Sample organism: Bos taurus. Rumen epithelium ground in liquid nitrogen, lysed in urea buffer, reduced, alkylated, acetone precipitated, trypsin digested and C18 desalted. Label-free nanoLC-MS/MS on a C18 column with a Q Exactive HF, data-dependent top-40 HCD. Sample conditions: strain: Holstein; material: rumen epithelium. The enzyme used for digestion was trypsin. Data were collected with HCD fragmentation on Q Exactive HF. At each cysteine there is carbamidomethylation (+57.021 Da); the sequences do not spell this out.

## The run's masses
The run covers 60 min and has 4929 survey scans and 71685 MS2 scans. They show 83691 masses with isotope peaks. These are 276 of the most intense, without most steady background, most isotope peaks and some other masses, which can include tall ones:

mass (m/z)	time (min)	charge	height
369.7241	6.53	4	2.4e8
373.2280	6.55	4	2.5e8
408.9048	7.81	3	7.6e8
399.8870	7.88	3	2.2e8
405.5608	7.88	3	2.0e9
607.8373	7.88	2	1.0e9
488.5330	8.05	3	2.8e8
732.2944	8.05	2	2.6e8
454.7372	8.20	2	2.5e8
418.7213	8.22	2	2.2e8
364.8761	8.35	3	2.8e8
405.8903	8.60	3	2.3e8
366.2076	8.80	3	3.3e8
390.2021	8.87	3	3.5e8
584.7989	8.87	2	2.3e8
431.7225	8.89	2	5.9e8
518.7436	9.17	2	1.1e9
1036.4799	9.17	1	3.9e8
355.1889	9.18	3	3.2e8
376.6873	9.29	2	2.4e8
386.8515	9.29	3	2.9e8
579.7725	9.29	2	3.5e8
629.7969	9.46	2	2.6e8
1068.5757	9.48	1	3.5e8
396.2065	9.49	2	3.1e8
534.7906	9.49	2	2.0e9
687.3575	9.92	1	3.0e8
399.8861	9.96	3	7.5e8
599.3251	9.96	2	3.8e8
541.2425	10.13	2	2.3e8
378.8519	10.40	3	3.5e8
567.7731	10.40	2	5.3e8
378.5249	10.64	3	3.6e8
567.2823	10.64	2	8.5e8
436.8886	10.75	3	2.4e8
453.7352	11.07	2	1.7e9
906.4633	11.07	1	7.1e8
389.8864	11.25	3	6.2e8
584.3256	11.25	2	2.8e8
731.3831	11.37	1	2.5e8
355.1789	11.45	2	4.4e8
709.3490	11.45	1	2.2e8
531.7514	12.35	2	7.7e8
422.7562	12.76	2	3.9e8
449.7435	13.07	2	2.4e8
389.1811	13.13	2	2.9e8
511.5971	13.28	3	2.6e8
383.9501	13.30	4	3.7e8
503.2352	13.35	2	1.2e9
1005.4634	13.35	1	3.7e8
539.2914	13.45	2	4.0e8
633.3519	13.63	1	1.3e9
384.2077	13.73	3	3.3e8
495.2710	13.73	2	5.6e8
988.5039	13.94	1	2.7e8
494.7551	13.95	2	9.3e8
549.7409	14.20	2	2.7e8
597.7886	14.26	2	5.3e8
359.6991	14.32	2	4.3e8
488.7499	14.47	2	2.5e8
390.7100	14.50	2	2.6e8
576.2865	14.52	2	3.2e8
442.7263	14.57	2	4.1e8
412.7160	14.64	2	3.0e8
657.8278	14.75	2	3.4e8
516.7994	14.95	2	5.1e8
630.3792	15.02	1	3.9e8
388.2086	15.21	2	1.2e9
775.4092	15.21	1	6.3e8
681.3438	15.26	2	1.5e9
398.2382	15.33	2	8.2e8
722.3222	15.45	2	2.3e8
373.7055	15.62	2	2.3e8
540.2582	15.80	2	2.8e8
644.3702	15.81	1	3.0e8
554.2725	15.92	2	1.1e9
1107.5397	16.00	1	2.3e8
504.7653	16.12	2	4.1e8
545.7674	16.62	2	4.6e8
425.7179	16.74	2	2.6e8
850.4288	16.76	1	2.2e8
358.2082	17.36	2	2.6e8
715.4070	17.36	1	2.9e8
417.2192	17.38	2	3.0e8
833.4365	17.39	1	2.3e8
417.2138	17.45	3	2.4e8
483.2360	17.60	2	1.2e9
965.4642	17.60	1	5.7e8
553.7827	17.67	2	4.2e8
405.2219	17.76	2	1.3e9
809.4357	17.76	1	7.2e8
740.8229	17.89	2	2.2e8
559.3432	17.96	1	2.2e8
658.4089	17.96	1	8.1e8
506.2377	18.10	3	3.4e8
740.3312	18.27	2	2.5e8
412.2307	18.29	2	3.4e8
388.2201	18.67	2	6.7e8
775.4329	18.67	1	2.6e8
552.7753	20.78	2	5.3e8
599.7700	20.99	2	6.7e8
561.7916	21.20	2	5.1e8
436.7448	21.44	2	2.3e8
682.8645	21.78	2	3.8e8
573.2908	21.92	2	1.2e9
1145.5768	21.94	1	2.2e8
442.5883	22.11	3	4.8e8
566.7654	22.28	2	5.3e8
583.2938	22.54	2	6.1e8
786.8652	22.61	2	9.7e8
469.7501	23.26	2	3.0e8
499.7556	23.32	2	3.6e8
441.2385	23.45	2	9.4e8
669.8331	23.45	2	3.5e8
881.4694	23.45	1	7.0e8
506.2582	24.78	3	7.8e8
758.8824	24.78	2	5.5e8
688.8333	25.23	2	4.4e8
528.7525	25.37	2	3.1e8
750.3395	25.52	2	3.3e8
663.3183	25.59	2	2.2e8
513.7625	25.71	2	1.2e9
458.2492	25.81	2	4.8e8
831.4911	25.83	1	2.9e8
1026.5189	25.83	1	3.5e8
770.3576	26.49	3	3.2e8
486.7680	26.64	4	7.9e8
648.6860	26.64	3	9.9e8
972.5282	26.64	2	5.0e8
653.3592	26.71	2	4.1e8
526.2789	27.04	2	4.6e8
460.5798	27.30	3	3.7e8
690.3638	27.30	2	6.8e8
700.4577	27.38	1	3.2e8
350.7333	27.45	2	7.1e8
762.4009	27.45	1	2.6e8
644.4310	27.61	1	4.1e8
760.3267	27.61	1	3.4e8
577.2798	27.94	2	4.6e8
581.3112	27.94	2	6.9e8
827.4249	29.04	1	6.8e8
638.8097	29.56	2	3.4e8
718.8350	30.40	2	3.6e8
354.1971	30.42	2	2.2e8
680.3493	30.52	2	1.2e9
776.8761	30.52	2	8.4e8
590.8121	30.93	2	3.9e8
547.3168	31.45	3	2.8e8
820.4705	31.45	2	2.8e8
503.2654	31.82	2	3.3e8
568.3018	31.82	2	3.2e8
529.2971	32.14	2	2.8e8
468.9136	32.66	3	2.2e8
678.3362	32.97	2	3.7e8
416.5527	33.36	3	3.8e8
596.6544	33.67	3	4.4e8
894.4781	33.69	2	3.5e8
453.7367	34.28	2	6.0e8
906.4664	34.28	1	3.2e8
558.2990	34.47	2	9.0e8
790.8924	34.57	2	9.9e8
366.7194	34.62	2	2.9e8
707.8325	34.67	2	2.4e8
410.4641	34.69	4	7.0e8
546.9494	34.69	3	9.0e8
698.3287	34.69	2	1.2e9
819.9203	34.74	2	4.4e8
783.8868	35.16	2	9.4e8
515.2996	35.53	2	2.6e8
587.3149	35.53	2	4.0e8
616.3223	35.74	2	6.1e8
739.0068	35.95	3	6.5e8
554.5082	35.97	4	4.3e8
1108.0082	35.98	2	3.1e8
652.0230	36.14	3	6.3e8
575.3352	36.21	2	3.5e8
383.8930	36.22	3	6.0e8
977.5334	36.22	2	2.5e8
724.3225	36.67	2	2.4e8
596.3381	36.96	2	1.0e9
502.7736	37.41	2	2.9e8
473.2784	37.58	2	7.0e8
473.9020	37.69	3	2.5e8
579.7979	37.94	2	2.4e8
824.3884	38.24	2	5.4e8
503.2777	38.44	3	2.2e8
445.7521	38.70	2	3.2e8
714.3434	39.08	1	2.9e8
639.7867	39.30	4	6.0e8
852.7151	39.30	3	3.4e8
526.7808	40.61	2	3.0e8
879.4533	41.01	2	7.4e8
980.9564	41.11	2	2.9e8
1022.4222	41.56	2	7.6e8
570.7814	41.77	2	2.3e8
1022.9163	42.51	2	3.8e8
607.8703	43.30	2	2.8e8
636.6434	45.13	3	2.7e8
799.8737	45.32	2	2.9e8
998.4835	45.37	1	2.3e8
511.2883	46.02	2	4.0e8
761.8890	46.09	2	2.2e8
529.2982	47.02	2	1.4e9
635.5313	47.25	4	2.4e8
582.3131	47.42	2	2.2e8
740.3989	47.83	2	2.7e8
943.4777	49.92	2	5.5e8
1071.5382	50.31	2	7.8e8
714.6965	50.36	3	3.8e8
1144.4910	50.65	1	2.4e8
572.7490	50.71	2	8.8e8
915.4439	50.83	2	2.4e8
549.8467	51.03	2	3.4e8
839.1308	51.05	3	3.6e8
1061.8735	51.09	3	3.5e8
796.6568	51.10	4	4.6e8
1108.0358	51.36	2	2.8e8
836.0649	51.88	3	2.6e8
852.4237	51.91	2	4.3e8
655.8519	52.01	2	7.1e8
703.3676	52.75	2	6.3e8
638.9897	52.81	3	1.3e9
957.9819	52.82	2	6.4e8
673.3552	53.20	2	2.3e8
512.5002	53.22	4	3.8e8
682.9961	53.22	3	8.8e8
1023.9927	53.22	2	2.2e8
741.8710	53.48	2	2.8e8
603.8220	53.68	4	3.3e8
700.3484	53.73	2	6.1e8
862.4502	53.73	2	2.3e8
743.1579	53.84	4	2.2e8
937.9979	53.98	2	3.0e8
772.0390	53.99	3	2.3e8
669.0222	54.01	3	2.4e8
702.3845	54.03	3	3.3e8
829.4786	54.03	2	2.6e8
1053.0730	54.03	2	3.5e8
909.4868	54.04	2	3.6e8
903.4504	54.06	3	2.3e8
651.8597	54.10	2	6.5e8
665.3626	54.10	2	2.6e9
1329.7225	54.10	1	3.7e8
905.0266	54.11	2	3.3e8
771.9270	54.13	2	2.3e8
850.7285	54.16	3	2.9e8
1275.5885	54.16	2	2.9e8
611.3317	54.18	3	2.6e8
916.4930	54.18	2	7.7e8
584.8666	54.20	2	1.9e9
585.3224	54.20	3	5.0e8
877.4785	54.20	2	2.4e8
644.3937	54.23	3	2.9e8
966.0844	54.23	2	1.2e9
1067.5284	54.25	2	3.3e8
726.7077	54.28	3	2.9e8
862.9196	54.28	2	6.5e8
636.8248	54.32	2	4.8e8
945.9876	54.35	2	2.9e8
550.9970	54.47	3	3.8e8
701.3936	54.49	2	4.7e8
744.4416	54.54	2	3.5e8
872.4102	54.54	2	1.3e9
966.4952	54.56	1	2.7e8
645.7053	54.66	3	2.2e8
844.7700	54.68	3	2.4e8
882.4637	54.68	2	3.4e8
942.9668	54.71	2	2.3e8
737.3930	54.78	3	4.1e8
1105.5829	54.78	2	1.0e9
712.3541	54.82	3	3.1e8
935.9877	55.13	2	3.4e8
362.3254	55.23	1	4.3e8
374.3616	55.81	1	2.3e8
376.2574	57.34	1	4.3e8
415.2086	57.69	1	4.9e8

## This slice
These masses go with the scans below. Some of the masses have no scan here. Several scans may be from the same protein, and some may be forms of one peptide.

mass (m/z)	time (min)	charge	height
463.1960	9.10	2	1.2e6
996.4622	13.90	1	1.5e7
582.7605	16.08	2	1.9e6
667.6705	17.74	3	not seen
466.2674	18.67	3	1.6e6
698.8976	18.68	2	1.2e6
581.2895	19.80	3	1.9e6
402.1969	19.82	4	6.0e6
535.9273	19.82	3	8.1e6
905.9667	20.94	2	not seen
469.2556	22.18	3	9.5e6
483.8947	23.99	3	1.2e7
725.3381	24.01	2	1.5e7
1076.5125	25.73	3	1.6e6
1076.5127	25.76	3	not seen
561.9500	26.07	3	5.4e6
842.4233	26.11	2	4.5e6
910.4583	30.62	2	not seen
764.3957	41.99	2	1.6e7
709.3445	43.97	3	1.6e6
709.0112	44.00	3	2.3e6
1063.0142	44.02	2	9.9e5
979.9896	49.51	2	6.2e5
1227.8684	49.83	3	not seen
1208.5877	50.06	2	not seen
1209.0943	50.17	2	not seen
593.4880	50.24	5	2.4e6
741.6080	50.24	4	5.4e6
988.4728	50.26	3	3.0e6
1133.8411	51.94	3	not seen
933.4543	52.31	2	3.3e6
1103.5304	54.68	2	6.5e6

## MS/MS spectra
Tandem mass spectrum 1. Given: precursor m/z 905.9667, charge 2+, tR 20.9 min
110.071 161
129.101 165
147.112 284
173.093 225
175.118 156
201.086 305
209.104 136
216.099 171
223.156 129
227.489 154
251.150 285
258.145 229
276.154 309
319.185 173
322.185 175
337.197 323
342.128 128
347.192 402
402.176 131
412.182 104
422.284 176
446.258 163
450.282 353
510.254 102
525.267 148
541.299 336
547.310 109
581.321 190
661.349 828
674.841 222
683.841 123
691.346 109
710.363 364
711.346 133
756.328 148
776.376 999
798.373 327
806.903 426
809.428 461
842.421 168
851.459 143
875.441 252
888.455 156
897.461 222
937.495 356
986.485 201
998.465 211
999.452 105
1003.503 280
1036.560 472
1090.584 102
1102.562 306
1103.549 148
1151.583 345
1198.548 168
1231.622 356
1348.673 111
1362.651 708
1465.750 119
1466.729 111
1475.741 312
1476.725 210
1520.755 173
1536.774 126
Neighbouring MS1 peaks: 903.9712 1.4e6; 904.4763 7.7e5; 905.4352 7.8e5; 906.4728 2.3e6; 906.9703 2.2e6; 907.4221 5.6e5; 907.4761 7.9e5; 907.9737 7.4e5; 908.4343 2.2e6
Fragment assignments:
110.071 → immonium H
129.101 → y1-H2O
147.112 → y1
216.099 → int(GGT)
258.145 → y2-H2O
276.154 → y2
319.185 → b3-H2O
322.185 → int(AHL)
337.197 → b3
347.192 → y3
422.284 → a4
446.258 → y4
450.282 → b4
547.310 → y5
581.321 → b5
661.349 → y7
674.841 → b13-NH3 2+
710.363 → b6
809.428 → b7
897.461 → precursor-NH3 2+
937.495 → b8
1036.560 → b9
1348.673 → b13-NH3
Ranked matches:
  KAHLMEVQVNGGTVAEK (prob. 90%)
From: Large ribosomal subunit protein uL3 (RPL3, P39872)

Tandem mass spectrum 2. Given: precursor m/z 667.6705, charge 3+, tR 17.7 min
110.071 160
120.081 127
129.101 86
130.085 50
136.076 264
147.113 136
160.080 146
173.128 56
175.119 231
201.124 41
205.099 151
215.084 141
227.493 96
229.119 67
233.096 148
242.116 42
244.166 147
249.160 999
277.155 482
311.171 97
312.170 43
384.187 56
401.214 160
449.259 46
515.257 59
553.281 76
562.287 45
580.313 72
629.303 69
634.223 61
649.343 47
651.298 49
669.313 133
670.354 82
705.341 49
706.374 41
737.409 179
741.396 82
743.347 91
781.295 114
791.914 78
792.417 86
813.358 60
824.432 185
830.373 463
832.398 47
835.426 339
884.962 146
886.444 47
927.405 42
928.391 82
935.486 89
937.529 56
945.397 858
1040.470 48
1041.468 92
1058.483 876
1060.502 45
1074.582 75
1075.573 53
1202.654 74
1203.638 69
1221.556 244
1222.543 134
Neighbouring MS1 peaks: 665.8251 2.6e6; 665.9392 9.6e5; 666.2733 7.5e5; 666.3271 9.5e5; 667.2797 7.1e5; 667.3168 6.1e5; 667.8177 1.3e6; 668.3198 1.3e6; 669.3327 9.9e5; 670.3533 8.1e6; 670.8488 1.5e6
Fragment assignments:
110.071 → immonium H
175.119 → y1
205.099 → a2
215.084 → b2-H2O
233.096 → b2
312.170 → y5-NH3 2+
670.354 → y12 2+
737.409 → y6
741.396 → y14 2+
791.914 → y15 2+
792.417 → y15 2+ 13C
824.432 → y7
835.426 → y16 2+
884.962 → y17 2+
935.486 → y18 2+
937.529 → y8
1074.582 → y9
1202.654 → y11
Ranked matches:
  MTVSTAAHGAHLSPQLSHR (prob. 99%)
From: Integrin beta (ITGB4, E1B864)

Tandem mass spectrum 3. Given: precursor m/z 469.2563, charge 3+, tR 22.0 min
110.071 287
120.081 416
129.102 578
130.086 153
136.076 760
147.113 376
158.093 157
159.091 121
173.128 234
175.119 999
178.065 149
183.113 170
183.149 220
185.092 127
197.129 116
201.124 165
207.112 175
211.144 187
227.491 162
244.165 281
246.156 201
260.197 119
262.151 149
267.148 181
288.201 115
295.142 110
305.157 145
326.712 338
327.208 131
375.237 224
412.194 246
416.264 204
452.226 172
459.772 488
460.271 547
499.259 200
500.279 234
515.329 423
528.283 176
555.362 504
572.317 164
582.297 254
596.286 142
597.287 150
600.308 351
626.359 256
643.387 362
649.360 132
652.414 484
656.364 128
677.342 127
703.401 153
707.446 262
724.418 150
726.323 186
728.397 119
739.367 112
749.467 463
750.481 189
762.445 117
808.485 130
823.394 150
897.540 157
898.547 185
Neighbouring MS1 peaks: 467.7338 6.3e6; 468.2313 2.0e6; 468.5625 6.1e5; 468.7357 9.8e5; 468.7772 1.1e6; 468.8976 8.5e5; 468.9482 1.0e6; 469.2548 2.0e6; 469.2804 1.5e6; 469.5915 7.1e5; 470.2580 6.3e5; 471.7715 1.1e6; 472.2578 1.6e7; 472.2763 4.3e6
Fragment assignments:
136.076 → immonium Y
158.093 → y1-NH3
175.119 → y1
288.201 → y2
416.264 → y3
499.259 → b5
515.329 → y4
572.317 → a6
582.297 → b6-H2O
600.308 → b6
626.359 → y5-NH3
643.387 → y5
Ranked matches:
  RGEVGTYQVQLR (prob. 99%)
From: Integrin beta (ITGB4, E1B864)

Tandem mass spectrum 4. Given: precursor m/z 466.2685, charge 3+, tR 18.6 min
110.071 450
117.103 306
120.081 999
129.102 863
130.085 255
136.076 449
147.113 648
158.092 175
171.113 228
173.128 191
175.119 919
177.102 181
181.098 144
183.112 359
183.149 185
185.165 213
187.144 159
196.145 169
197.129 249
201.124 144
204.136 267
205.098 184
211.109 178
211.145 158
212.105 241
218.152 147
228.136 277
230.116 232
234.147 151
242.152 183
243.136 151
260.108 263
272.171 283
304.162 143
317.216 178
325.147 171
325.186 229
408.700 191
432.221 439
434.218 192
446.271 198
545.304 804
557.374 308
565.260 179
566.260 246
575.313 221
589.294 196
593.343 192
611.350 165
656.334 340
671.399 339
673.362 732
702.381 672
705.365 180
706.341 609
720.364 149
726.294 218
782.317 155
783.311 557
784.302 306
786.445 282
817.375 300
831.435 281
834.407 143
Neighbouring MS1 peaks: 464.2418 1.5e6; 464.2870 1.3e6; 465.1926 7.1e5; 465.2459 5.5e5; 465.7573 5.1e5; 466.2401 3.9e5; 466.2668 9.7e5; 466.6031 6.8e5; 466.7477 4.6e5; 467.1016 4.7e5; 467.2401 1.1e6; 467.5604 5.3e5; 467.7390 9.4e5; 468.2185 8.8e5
Fragment assignments:
158.092 → y1-NH3
175.119 → y1
211.145 → b2-NH3
304.162 → y2
432.221 → y3
545.304 → y4
593.343 → b6-H2O
611.350 → b6
656.334 → y5-NH3
673.362 → y5
786.445 → y6
Ranked matches:
  VKGQPTLQLQER (prob. 99%)
From: Interleukin-1 (IL36A, A0AAA9TVE5)

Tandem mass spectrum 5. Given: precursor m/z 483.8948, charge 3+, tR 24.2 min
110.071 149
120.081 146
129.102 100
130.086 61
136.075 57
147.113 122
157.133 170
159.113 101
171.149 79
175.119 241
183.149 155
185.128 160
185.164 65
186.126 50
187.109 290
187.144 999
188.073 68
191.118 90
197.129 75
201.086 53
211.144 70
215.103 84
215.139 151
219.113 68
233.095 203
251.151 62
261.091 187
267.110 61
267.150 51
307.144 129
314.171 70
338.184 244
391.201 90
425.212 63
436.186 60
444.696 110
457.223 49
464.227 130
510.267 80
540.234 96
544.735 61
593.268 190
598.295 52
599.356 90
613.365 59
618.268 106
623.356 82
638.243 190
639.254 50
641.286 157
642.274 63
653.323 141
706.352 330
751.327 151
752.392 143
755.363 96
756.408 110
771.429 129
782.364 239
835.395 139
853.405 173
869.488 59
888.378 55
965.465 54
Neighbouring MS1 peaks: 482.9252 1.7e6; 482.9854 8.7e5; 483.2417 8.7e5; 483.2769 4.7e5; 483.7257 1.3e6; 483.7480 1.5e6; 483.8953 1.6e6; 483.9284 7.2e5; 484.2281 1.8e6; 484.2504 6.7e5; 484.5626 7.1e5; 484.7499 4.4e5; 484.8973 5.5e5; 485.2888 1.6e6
Fragment assignments:
110.071 → immonium H
120.081 → immonium F
129.102 → y1-H2O
130.086 → y1-NH3
147.113 → y1
187.144 → a2
197.129 → b2-H2O
215.139 → b2
307.144 → y2
338.184 → int(HIS)
436.186 → y3
444.696 → y7 2+
544.735 → y9 2+
618.268 → y10 2+
638.243 → y5
751.327 → y6
888.378 → y7
Ranked matches:
  TIFAEHISDECK (prob. 99%)
From: Large ribosomal subunit protein uL3 (RPL3, P39872)

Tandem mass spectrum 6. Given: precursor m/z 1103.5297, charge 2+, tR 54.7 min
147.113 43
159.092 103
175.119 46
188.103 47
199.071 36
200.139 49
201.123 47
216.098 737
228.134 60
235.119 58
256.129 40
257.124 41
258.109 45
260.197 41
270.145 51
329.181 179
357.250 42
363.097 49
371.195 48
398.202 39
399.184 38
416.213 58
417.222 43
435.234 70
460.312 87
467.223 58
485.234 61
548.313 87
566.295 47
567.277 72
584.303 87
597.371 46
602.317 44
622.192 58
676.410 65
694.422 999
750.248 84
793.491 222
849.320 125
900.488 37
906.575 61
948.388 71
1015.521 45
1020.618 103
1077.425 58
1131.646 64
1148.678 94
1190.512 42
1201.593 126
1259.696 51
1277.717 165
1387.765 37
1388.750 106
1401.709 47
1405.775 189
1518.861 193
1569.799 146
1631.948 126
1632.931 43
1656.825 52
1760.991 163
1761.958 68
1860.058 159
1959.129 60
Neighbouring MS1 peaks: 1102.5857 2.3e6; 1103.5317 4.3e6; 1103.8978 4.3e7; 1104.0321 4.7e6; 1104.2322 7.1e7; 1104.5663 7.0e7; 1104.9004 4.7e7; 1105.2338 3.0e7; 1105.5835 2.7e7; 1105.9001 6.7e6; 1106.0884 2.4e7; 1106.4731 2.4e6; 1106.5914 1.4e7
Fragment assignments:
159.092 → immonium W
175.119 → y1
900.488 → y8
1015.521 → y9
1201.593 → y10
1401.709 → y12
1569.799 → y14
1656.825 → y15
Ranked matches:
  SFWESPASIWDDINNVGLR (prob. 90%)
From: Dehydrogenase/reductase (SDR family) member 1 (DHRS1, Q2KIS4)

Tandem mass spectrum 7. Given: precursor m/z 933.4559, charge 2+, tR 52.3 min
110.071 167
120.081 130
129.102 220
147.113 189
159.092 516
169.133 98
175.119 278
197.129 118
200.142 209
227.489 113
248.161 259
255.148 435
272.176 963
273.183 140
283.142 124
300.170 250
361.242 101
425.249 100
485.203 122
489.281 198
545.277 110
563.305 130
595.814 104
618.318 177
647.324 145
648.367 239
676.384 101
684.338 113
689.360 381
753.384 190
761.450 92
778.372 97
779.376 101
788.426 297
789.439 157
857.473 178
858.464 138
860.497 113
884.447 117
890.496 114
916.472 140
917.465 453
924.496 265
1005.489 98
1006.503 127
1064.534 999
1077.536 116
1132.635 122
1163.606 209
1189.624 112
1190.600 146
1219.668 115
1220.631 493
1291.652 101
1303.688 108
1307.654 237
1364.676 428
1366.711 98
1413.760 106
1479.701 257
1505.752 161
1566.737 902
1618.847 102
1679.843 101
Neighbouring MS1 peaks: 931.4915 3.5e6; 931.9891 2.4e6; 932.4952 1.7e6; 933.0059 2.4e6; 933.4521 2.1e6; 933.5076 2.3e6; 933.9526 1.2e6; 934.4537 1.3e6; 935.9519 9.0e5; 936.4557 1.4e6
Fragment assignments:
120.081 → immonium F
159.092 → immonium W
175.119 → y1
272.176 → a2
300.170 → b2
489.281 → y5
618.318 → y6
689.360 → y7
788.426 → y8
917.465 → y9
1064.534 → y10
1163.606 → y11
1220.631 → y12
1307.654 → y13
1364.676 → y14
1479.701 → y15
1566.737 → y16
1679.843 → y17
Ranked matches:
  WLSDGSGVFEVAEASGVR (prob. 99%)
From: Heat shock protein 75 kDa, mitochondrial (TRAP1, Q2TBI4)

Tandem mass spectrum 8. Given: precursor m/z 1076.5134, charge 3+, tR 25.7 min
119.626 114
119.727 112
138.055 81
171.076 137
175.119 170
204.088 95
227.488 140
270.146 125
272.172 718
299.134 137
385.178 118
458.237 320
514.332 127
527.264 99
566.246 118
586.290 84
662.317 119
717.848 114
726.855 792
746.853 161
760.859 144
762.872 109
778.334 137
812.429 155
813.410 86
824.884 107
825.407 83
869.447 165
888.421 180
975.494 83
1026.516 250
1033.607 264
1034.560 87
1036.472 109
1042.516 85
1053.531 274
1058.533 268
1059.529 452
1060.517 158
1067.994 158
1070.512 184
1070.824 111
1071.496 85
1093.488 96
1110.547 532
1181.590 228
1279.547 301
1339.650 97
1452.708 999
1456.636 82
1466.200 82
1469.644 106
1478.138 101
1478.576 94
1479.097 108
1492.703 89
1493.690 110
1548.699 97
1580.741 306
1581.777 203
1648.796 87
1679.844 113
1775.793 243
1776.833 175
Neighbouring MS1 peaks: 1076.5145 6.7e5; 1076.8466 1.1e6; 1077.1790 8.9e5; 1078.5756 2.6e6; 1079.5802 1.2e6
Fragment assignments:
171.076 → int(P(ox)G)
175.119 → y1
270.146 → int(P(ox)GV)
299.134 → b4
458.237 → y4
527.264 → y11 2+
717.848 → y16-H2O 2+
726.855 → y16 2+
812.429 → y8
869.447 → y9
888.421 → b20 2+
1053.531 → y11
1059.529 → y24-NH3 2+
1070.512 → precursor-H2O 3+
1070.824 → precursor-NH3 3+
1093.488 → b12
1110.547 → y12
1181.590 → y13
1279.547 → b14
1339.650 → y15
1452.708 → y16
1493.690 → y33 2+
1548.699 → b17
1580.741 → y18
1679.844 → y19
1775.793 → b20
Ranked matches:
  GPSGPP(ox)GP(ox)DGNKGEP(ox)GVVGAP(ox)GTAGPSGPSGLPGER (prob. 20%)
  GPSGP(ox)P(ox)GPDGNKGEP(ox)GVVGAP(ox)GTAGPSGPSGLPGER (prob. 10%)
From: Collagen alpha-2(I) chain (COL1A2, P02465), if the peptide is right

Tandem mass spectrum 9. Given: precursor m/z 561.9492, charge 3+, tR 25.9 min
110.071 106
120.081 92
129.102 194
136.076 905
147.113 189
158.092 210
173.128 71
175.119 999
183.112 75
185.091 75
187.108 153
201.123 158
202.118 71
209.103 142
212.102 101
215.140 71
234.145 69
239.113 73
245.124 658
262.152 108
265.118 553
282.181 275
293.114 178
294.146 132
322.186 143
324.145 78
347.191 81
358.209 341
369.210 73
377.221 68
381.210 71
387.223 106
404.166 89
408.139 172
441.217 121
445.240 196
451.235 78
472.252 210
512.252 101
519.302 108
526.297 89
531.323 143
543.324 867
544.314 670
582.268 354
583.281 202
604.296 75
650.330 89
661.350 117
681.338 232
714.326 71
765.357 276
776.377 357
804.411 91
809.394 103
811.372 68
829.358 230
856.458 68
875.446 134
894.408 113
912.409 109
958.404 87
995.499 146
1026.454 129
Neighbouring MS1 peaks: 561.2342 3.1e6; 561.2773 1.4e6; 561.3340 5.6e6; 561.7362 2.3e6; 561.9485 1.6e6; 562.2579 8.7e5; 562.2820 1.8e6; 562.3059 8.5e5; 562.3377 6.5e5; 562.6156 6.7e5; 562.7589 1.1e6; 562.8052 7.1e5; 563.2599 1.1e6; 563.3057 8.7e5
Compared with scan 1, this peptide measures about 127.09 Da lighter. The peaks in common include scan 1's y1, y3 and y7.
Fragment assignments:
110.071 → immonium H
129.102 → y1-H2O
147.113 → y1
209.103 → b2
322.186 → b3
347.191 → y3
512.252 → b9 2+
582.268 → b5
661.350 → y7
681.338 → b6
776.377 → y8
809.394 → b7
875.446 → y9
Ranked matches:
  AHLMEVQVN(deam)GGTVAEK (prob. 99%)
From: Large ribosomal subunit protein uL3 (RPL3, P39872)

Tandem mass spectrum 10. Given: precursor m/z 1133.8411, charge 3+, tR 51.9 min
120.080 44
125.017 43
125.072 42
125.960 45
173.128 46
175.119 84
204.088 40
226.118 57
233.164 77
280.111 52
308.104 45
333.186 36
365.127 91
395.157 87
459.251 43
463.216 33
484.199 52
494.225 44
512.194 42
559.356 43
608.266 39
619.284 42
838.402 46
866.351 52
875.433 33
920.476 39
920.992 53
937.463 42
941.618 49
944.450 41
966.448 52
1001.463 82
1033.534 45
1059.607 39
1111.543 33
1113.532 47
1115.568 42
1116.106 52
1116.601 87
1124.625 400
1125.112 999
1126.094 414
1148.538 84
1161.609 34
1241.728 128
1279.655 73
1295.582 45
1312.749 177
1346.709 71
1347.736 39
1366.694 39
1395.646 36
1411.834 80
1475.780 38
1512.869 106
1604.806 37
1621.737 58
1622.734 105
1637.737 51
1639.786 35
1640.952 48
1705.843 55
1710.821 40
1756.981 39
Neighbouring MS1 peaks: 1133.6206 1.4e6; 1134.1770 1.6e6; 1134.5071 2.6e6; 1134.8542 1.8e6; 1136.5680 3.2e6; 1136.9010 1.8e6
Fragment assignments:
120.080 → immonium F
233.164 → a2
459.251 → y5
619.284 → y6
944.450 → y9
1001.463 → y10
1148.538 → y11
1295.582 → y12
Ranked matches:
  LFPAGLDQTDMHGDSEYNIM(ox)FGPDICGPGTK (prob. 60%)
From: Calreticulin (CALR, P52193), if the peptide is right

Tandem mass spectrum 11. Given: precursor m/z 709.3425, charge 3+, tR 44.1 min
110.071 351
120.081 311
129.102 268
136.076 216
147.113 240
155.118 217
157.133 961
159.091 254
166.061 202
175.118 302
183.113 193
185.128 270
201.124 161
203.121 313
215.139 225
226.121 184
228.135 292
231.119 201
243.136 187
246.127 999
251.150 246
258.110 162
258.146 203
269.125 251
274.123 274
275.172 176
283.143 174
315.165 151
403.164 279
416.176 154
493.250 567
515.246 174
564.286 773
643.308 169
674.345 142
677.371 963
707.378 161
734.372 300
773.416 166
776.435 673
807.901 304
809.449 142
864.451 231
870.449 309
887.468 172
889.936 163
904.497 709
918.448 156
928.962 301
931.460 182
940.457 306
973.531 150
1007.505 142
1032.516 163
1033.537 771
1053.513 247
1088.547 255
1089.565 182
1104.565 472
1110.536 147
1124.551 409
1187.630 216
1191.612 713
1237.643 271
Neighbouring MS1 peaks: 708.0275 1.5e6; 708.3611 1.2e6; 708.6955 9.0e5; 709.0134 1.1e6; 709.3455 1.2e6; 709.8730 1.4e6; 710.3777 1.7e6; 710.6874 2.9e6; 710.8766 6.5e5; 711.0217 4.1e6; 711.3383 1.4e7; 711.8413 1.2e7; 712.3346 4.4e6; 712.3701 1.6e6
Fragment assignments: none made
Ranked matches: not identified

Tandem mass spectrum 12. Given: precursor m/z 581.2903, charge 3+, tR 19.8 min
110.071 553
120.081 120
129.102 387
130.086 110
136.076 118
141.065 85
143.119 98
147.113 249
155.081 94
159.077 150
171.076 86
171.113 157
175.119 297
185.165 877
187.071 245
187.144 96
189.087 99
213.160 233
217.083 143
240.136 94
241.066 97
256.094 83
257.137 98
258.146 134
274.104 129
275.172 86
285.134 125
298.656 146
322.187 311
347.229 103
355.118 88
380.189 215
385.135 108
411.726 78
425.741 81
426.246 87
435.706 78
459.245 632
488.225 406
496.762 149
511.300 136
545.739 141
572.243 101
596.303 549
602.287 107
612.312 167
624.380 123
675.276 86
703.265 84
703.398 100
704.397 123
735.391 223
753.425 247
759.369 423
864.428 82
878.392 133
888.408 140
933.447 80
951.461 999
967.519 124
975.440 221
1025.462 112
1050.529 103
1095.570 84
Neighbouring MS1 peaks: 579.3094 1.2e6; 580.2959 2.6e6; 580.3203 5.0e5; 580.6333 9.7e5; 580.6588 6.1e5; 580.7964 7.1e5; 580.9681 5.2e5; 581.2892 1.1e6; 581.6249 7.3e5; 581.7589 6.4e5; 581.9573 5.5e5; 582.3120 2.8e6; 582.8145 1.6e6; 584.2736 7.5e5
Fragment assignments:
110.071 → immonium H
129.102 → y1-H2O
130.086 → y1-NH3
143.119 → a2
147.113 → y1
171.113 → b2
240.136 → b3-H2O
258.146 → b3
275.172 → y2
511.300 → y4
612.312 → y10 2+
624.380 → y5
753.425 → y6
967.519 → y8
1095.570 → y9
Ranked matches:
  IGSCTQQDVELHVQK (prob. 99%)
From: Aspartate--tRNA ligase, cytoplasmic (DARS1, Q3SYZ4)

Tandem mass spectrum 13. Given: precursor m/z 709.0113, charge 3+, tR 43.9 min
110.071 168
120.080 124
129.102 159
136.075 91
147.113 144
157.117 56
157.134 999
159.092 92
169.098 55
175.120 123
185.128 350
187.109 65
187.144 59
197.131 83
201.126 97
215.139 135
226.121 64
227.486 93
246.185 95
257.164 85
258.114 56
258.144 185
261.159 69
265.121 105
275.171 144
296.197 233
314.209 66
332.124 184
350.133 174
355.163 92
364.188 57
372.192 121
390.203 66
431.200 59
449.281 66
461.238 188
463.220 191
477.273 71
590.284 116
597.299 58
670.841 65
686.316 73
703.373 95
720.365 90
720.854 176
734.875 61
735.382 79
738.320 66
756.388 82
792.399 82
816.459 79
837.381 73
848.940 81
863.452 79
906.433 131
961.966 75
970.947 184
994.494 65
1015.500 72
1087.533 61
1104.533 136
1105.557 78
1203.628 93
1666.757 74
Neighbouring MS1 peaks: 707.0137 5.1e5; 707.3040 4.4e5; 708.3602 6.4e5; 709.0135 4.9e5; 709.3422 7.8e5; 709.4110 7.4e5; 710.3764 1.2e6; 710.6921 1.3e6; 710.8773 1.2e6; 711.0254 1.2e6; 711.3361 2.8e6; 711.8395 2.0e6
Fragment assignments:
110.071 → immonium H
129.102 → y1-H2O
147.113 → y1
157.134 → a2
185.128 → b2
257.164 → y2-H2O
258.144 → y2-NH3
275.171 → y2
372.192 → y3-H2O
390.203 → y3
461.238 → y4
590.284 → y5
670.841 → y11 2+
703.373 → y6
734.875 → y13 2+
735.382 → y13 2+ 13C
792.399 → y14 2+
816.459 → y7
848.940 → y15 2+
906.433 → y16 2+
961.966 → y17-H2O 2+
970.947 → y17 2+
1087.533 → y9-NH3
1104.533 → y9
1203.628 → y10
Ranked matches:
  AIEDLDGAHVCQLLEADQK (prob. 99%)
From: Integrin beta (ITGB4, E1B864)

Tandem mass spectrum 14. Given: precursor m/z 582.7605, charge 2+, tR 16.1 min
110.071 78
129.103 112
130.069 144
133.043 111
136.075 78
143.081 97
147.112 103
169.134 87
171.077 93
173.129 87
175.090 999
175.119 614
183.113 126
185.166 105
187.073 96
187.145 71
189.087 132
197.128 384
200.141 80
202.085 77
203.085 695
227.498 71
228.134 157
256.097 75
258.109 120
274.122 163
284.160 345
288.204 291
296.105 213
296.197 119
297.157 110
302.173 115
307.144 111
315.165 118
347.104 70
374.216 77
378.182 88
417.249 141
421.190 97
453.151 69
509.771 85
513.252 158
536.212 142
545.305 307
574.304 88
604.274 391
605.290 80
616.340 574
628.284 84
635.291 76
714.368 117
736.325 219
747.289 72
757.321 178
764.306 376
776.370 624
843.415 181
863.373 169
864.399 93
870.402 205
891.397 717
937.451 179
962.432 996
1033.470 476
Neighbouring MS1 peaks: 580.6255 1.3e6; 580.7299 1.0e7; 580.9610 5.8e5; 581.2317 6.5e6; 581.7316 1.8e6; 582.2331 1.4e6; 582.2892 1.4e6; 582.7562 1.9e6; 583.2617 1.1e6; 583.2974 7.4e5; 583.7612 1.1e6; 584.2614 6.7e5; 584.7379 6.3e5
Fragment assignments:
133.043 → immonium C(cam)
143.081 → int(AA)
175.090 → a2
175.119 → y1
187.073 → int(AD)
203.085 → b2
258.109 → int(QE)
274.122 → b3
288.204 → y2
347.104 → int(ADC)
417.249 → y3
545.305 → y4
616.340 → y5
776.370 → y6
891.397 → y7
962.432 → y8
1033.470 → y9
Ranked matches:
  MAADCAQELR (prob. 99%)
From: Dehydrogenase/reductase (SDR family) member 1 (DHRS1, Q2KIS4)

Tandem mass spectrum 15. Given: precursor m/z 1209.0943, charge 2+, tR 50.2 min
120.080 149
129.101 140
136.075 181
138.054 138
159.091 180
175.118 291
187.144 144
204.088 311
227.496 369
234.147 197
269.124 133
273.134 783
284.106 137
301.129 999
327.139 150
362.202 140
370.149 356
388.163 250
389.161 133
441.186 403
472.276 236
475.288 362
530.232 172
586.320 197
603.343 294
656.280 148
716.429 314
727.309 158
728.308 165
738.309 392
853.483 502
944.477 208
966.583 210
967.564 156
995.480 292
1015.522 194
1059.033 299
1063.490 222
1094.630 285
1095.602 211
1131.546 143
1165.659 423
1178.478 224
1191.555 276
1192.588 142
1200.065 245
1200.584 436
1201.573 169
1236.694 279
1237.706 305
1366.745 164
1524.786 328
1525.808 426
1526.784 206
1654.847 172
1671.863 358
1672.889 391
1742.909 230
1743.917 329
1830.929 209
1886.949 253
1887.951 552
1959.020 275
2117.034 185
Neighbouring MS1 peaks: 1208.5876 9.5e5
Fragment assignments:
120.080 → immonium F
129.101 → y1-H2O
159.091 → immonium W
234.147 → y2
273.134 → a2
284.106 → b2-NH3
301.129 → b2
362.202 → y3
370.149 → b3-H2O
388.163 → b3
441.186 → b4-H2O
475.288 → y4
530.232 → b5
586.320 → y5-NH3
603.343 → y5
656.280 → b7-H2O
716.429 → y6
727.309 → b8-H2O
728.308 → b8-NH3
853.483 → y7
966.583 → y8
1094.630 → y9
1165.659 → y10
1200.065 → precursor-NH3 2+
1236.694 → y11
1237.706 → y11 13C
1524.786 → y13
1654.847 → y14-NH3
1671.863 → y14
1742.909 → y15
1743.917 → y15 13C
1886.949 → y17
1887.951 → y17 13C
Ranked matches:
  NWSAAGSAFCQAAQLHLQLQSK picked at isotope +1 (prob. 99%)
From: a variant or close relative of Alpha-soluble NSF attachment protein (NAPA, P81125)

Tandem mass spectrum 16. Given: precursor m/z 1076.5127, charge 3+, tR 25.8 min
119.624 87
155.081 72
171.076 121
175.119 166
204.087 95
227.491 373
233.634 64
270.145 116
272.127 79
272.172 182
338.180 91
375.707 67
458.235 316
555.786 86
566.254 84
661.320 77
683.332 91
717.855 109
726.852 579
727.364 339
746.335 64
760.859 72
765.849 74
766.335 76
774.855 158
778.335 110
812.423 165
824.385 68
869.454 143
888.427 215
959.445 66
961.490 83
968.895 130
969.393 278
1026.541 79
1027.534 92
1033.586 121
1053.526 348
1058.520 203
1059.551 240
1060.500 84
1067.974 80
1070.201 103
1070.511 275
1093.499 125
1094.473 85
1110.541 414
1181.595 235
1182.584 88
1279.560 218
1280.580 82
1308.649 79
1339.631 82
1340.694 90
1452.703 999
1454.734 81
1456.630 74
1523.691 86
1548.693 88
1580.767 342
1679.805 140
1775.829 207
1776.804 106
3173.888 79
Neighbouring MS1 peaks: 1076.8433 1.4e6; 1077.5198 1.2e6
Fragment assignments:
155.081 → b2
171.076 → int(P(ox)G)
175.119 → y1
270.145 → int(P(ox)GV)
458.235 → y4
555.786 → y12 2+
566.254 → b7
661.320 → y15-H2O 2+
717.855 → y16-H2O 2+
726.852 → y16 2+
765.849 → b17-H2O 2+
766.335 → b17-NH3 2+
774.855 → b17 2+
812.423 → y8
824.385 → b18 2+
869.454 → y9
888.427 → b20 2+
1053.526 → y11
1070.511 → precursor-H2O 3+
1093.499 → b12
1110.541 → y12
1181.595 → y13
1279.560 → b14
1452.703 → y16
1548.693 → b17
1580.767 → y18
1679.805 → y19
1775.829 → b20
Ranked matches:
  GPSGPP(ox)GP(ox)DGNKGEP(ox)GVVGAP(ox)GTAGPSGPSGLPGER (prob. 30%)
From: Collagen alpha-2(I) chain (COL1A2, P02465), if the peptide is right

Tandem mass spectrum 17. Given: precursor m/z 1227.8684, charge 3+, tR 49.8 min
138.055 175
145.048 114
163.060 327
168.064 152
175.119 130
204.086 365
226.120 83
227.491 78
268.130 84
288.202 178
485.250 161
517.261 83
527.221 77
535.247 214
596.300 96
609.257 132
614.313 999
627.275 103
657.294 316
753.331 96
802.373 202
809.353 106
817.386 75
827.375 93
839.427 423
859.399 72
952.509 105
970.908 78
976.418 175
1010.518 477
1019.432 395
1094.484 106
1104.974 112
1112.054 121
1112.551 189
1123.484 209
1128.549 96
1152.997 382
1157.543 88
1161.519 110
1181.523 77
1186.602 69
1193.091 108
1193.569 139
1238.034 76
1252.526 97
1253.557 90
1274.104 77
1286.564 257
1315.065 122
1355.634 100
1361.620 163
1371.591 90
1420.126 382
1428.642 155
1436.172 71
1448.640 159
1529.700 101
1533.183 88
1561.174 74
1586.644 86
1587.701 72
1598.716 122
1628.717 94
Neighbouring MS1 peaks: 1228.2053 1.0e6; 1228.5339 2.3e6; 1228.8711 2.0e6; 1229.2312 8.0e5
Fragment assignments:
175.119 → y1
226.120 → int(GPA)
268.130 → int(P(ox)GP)
485.250 → y3
527.221 → b6-H2O
535.247 → int(P(ox)GPP(ox)GP)
657.294 → y5
809.353 → b10-H2O
827.375 → b10
970.908 → y18 2+
976.418 → y8
1019.432 → y19 2+
1123.484 → y9
1152.997 → y22 2+
1238.034 → y24 2+
1252.526 → y10
1286.564 → y25 2+
1315.065 → y26 2+
1371.591 → y27 2+
1586.644 → y14
1587.701 → b18
Ranked matches:
  GSQGSQGPAGP(ox)P(ox)GPP(ox)GPP(ox)GPP(ox)GPSGGGYEFGFDGDFYR (prob. 30%)
  GSQGSQGPAGPP(ox)GP(ox)P(ox)GPP(ox)GPP(ox)GPSGGGYEFGFDGDFYR (prob. 5%)
From: Collagen alpha-2(I) chain (COL1A2, P02465), if the peptide is right

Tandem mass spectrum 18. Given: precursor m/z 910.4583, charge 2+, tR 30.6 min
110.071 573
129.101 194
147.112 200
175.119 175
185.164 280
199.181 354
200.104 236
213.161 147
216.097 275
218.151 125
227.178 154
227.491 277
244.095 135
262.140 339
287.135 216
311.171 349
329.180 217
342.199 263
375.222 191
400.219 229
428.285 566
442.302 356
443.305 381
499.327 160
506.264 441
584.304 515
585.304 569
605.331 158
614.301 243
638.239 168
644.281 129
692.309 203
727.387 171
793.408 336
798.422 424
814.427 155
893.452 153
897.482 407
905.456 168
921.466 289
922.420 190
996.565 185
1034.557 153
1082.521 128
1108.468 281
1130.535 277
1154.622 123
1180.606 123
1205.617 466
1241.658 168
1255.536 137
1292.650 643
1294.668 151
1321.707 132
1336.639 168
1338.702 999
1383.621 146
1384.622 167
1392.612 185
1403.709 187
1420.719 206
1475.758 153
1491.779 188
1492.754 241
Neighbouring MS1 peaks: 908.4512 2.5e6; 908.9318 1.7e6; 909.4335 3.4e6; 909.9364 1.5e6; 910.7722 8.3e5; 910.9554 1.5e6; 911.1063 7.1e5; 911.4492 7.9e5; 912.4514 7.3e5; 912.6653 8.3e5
Fragment assignments:
129.101 → y1-H2O
147.112 → y1
262.140 → y2
287.135 → int(SQA)
311.171 → b3-H2O
329.180 → b3
375.222 → y3
400.219 → b4
506.264 → y4
605.331 → y5
793.408 → y7
921.466 → y8
1034.557 → y9
1205.617 → y11
1292.650 → y12
1420.719 → y13
Ranked matches:
  ISQAQSGNIQSTVMLDK (prob. 99%)
From: Signal transducer and activator of transcription (STAT1, A0A3Q1ME65)

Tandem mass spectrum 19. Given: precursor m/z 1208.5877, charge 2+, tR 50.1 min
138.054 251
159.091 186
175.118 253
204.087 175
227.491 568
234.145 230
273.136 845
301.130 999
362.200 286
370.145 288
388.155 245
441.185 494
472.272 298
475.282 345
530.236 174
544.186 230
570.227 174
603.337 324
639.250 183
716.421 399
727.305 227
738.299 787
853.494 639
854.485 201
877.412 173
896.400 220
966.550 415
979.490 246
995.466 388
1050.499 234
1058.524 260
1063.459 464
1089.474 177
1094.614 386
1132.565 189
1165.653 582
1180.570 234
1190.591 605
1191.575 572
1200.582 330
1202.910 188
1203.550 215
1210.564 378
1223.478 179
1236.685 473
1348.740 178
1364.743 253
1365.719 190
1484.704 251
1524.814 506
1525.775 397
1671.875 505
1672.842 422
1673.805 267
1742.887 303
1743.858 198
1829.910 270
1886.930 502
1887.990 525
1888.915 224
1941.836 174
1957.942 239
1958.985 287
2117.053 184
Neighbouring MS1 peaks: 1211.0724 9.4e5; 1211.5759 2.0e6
Fragment assignments:
159.091 → immonium W
234.145 → y2
273.136 → a2
301.130 → b2
362.200 → y3
370.145 → b3-H2O
388.155 → b3
441.185 → b4-H2O
475.282 → y4
530.236 → b5
570.227 → b6-NH3
603.337 → y5
716.421 → y6
727.305 → b8-H2O
853.494 → y7
966.550 → y8
979.490 → y18 2+
1058.524 → y20 2+
1094.614 → y9
1165.653 → y10
1236.685 → y11
1364.743 → y12
1524.814 → y13
1671.875 → y14
1742.887 → y15
1829.910 → y16
1886.930 → y17
1957.942 → y18
Ranked matches:
  NWSAAGSAFCQAAQLHLQLQSK (prob. 99%)
From: a variant or close relative of Alpha-soluble NSF attachment protein (NAPA, P81125)

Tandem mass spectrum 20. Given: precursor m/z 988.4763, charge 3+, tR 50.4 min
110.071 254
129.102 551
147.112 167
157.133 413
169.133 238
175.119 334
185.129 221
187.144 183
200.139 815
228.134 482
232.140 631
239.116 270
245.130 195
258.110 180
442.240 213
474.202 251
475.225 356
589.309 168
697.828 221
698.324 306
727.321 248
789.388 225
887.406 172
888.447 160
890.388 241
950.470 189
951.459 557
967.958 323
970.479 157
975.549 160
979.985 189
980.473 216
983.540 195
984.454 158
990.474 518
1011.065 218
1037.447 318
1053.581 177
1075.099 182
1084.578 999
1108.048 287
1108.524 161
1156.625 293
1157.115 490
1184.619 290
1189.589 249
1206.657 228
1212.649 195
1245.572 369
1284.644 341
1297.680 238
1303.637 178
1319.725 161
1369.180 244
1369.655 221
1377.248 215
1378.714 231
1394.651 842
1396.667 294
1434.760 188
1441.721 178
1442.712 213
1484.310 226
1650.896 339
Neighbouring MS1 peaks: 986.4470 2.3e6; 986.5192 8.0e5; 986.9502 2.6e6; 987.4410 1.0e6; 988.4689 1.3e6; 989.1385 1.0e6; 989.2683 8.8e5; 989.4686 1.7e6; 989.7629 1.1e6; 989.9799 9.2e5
Fragment assignments:
110.071 → immonium H
175.119 → y1
200.139 → a2
228.134 → b2
232.140 → y2
474.202 → b4
475.225 → y4
697.828 → y11 2+
698.324 → y11 2+ 13C
727.321 → y6
887.406 → b7
1037.447 → y8
1245.572 → b10
1394.651 → y11
Ranked matches:
  NIMDLYHQTEPVKPFLFYHDQN(deam)GR (prob. 90%)
From: Interleukin-1 (IL36A, A0AAA9TVE5)

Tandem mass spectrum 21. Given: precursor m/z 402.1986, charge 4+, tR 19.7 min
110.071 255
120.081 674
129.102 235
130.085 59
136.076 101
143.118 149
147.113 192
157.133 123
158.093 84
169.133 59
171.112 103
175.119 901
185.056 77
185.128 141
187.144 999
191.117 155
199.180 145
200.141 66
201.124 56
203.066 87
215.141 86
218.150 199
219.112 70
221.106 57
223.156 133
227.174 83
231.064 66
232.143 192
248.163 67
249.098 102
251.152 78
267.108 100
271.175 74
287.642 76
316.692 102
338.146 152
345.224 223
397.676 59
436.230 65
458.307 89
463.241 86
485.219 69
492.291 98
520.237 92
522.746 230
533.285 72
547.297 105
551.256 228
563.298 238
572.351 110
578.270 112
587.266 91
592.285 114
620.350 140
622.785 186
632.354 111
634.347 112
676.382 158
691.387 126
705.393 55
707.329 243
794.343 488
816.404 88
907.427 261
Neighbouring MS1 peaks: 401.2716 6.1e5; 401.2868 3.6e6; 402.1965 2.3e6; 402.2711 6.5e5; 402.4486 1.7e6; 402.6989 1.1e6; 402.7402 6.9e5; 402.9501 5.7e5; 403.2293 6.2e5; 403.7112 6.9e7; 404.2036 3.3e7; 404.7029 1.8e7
Compared with scan 5, this peptide measures about 156.10 Da heavier. Recurring here: that scan's b2. Moved by the same mass, divided by the ion's charge: scan 5's y2 to 463.241 (y3 here), y3 to 592.285 (y4 here), y5 to 794.343 (y6 here), y6 to 907.427 (y7 here), y7 2+ to 522.746 (y8 2+ here).
Fragment assignments:
110.071 → immonium H
120.081 → immonium F
158.093 → y1-NH3
175.119 → y1
185.056 → int(SD-H2O)
187.144 → a2
191.117 → int(FA-CO)
201.124 → int(IS)
203.066 → int(SD)
215.141 → b2
219.112 → int(FA)
223.156 → int(HI-CO)
249.098 → int(EH-H2O)
251.152 → int(HI)
267.108 → int(EH)
287.642 → y4-H2O 2+
338.146 → int(AEH)
397.676 → y6 2+
463.241 → y3
522.746 → y8 2+
587.266 → y9 2+
592.285 → y4
622.785 → y10 2+
707.329 → b12-H2O 2+
794.343 → y6
907.427 → y7
Ranked matches:
  TIFAEHISDECKR (prob. 99%)
From: Large ribosomal subunit protein uL3 (RPL3, P39872)

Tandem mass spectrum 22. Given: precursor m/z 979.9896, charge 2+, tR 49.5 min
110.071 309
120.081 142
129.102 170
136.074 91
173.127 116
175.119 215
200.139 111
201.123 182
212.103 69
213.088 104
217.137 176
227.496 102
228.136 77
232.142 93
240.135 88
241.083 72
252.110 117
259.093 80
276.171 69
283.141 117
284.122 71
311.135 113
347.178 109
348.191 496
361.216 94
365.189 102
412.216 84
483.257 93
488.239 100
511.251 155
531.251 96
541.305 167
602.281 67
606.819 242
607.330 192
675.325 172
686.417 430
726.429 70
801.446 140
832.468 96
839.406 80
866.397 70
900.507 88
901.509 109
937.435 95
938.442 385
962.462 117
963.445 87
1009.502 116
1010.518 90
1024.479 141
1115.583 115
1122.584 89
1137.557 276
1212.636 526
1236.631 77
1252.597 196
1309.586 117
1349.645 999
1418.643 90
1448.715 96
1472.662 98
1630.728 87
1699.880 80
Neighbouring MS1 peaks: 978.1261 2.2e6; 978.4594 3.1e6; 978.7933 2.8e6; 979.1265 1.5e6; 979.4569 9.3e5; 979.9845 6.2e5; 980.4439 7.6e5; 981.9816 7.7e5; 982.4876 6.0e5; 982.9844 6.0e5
Fragment assignments:
120.081 → immonium F
136.074 → immonium Y
173.127 → a2
175.119 → y1
201.123 → b2
284.122 → int(PDA)
348.191 → b3
361.216 → y3
412.216 → int(PDAK)
483.257 → a4
511.251 → b4
675.325 → y12 2+
938.442 → y8
1137.557 → y10
1252.597 → y11
1349.645 → y12
1448.715 → y13
Ranked matches:
  SIFYVPDAKPSMFDVSR (prob. 99%)
From: Heat shock protein 75 kDa, mitochondrial (TRAP1, Q2TBI4)

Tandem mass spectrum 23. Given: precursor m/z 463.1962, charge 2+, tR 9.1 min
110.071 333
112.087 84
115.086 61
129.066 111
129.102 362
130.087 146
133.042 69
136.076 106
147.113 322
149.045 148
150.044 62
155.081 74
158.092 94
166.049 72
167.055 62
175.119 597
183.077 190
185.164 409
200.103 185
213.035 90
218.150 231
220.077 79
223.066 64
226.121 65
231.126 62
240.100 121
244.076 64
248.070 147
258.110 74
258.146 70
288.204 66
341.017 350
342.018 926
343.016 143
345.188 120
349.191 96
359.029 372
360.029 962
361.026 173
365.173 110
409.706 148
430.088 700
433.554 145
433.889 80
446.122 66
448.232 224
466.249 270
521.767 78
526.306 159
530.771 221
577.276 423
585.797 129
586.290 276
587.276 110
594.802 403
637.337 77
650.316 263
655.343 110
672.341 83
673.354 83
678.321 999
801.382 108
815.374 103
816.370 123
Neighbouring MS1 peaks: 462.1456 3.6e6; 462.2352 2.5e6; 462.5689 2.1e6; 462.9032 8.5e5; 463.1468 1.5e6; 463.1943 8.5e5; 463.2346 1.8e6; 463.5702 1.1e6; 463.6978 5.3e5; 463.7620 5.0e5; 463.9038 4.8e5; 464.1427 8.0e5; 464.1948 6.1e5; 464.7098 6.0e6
Fragment assignments:
112.087 → immonium R-NH3
133.042 → immonium C(cam)
158.092 → y1-NH3
175.119 → y1
220.077 → a2
248.070 → b2
288.204 → y2
448.232 → y3
577.276 → y4
678.321 → y5
Ranked matches:
  SCTECIR (prob. 99%)
From: Integrin beta (ITGB4, E1B864)

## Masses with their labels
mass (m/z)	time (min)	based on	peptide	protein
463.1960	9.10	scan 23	SCTECIR	ITGB4
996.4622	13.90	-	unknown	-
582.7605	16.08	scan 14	MAADCAQELR	DHRS1
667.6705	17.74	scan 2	MTVSTAAHGAHLSPQLSHR	ITGB4
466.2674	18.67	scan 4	VKGQPTLQLQER	IL36A
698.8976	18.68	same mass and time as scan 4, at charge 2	VKGQPTLQLQER	IL36A
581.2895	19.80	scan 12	IGSCTQQDVELHVQK	DARS1
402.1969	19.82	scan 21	TIFAEHISDECKR	RPL3
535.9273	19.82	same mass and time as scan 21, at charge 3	TIFAEHISDECKR	RPL3
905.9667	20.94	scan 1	KAHLMEVQVNGGTVAEK	RPL3
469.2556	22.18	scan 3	RGEVGTYQVQLR	ITGB4
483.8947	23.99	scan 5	TIFAEHISDECK	RPL3
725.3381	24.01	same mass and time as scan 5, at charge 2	TIFAEHISDECK	RPL3
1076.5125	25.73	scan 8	GPSGPP(ox)GP(ox)DGNKGEP(ox)GVVGAP(ox)GTAGPSGPSGLPGER (only a guess)	COL1A2, if the peptide is right
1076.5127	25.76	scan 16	GPSGPP(ox)GP(ox)DGNKGEP(ox)GVVGAP(ox)GTAGPSGPSGLPGER (only a guess)	COL1A2, if the peptide is right
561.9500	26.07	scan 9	AHLMEVQVN(deam)GGTVAEK	RPL3
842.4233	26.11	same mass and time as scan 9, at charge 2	AHLMEVQVN(deam)GGTVAEK	RPL3
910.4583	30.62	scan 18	ISQAQSGNIQSTVMLDK	STAT1
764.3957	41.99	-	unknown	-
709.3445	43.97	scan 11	unknown	-
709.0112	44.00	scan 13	AIEDLDGAHVCQLLEADQK	ITGB4
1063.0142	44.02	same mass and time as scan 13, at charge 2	AIEDLDGAHVCQLLEADQK	ITGB4
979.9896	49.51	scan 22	SIFYVPDAKPSMFDVSR	TRAP1
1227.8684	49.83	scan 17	GSQGSQGPAGP(ox)P(ox)GPP(ox)GPP(ox)GPP(ox)GPSGGGYEFGFDGDFYR (only a guess)	COL1A2, if the peptide is right
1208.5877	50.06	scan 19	NWSAAGSAFCQAAQLHLQLQSK	a variant or close relative of NAPA
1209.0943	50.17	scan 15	NWSAAGSAFCQAAQLHLQLQSK picked at isotope +1	a variant or close relative of NAPA
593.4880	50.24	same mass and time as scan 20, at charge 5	NIMDLYHQTEPVKPFLFYHDQN(deam)GR	IL36A
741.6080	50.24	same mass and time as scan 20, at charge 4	NIMDLYHQTEPVKPFLFYHDQN(deam)GR	IL36A
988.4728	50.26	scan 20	NIMDLYHQTEPVKPFLFYHDQN(deam)GR	IL36A
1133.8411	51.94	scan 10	LFPAGLDQTDMHGDSEYNIM(ox)FGPDICGPGTK (uncertain)	CALR, if the peptide is right
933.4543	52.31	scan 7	WLSDGSGVFEVAEASGVR	TRAP1
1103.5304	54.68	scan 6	SFWESPASIWDDINNVGLR	DHRS1

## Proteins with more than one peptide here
- Scans 1, 5, 9 and 21: 4 peptides of Large ribosomal subunit protein uL3 (RPL3, P39872). These scans cover residues 104-116 and 177-193 of its 403 residues.
- Scans 2, 3, 13 and 23: 4 peptides of Integrin beta (ITGB4, E1B864). These scans cover residues 37-43, 402-432 and 1455-1473 of its 1814 residues.
- Scans 4 and 20: 2 peptides of Interleukin-1 (IL36A, A0AAA9TVE5). These scans cover residues 98-133 of its 178 residues.
- Scans 6 and 14: 2 peptides of Dehydrogenase/reductase (SDR family) member 1 (DHRS1, Q2KIS4). These scans cover residues 107-125 and 173-182 of its 312 residues.
- Scans 7 and 22: 2 peptides of Heat shock protein 75 kDa, mitochondrial (TRAP1, Q2TBI4). These scans cover residues 230-247 and 340-356 of its 703 residues.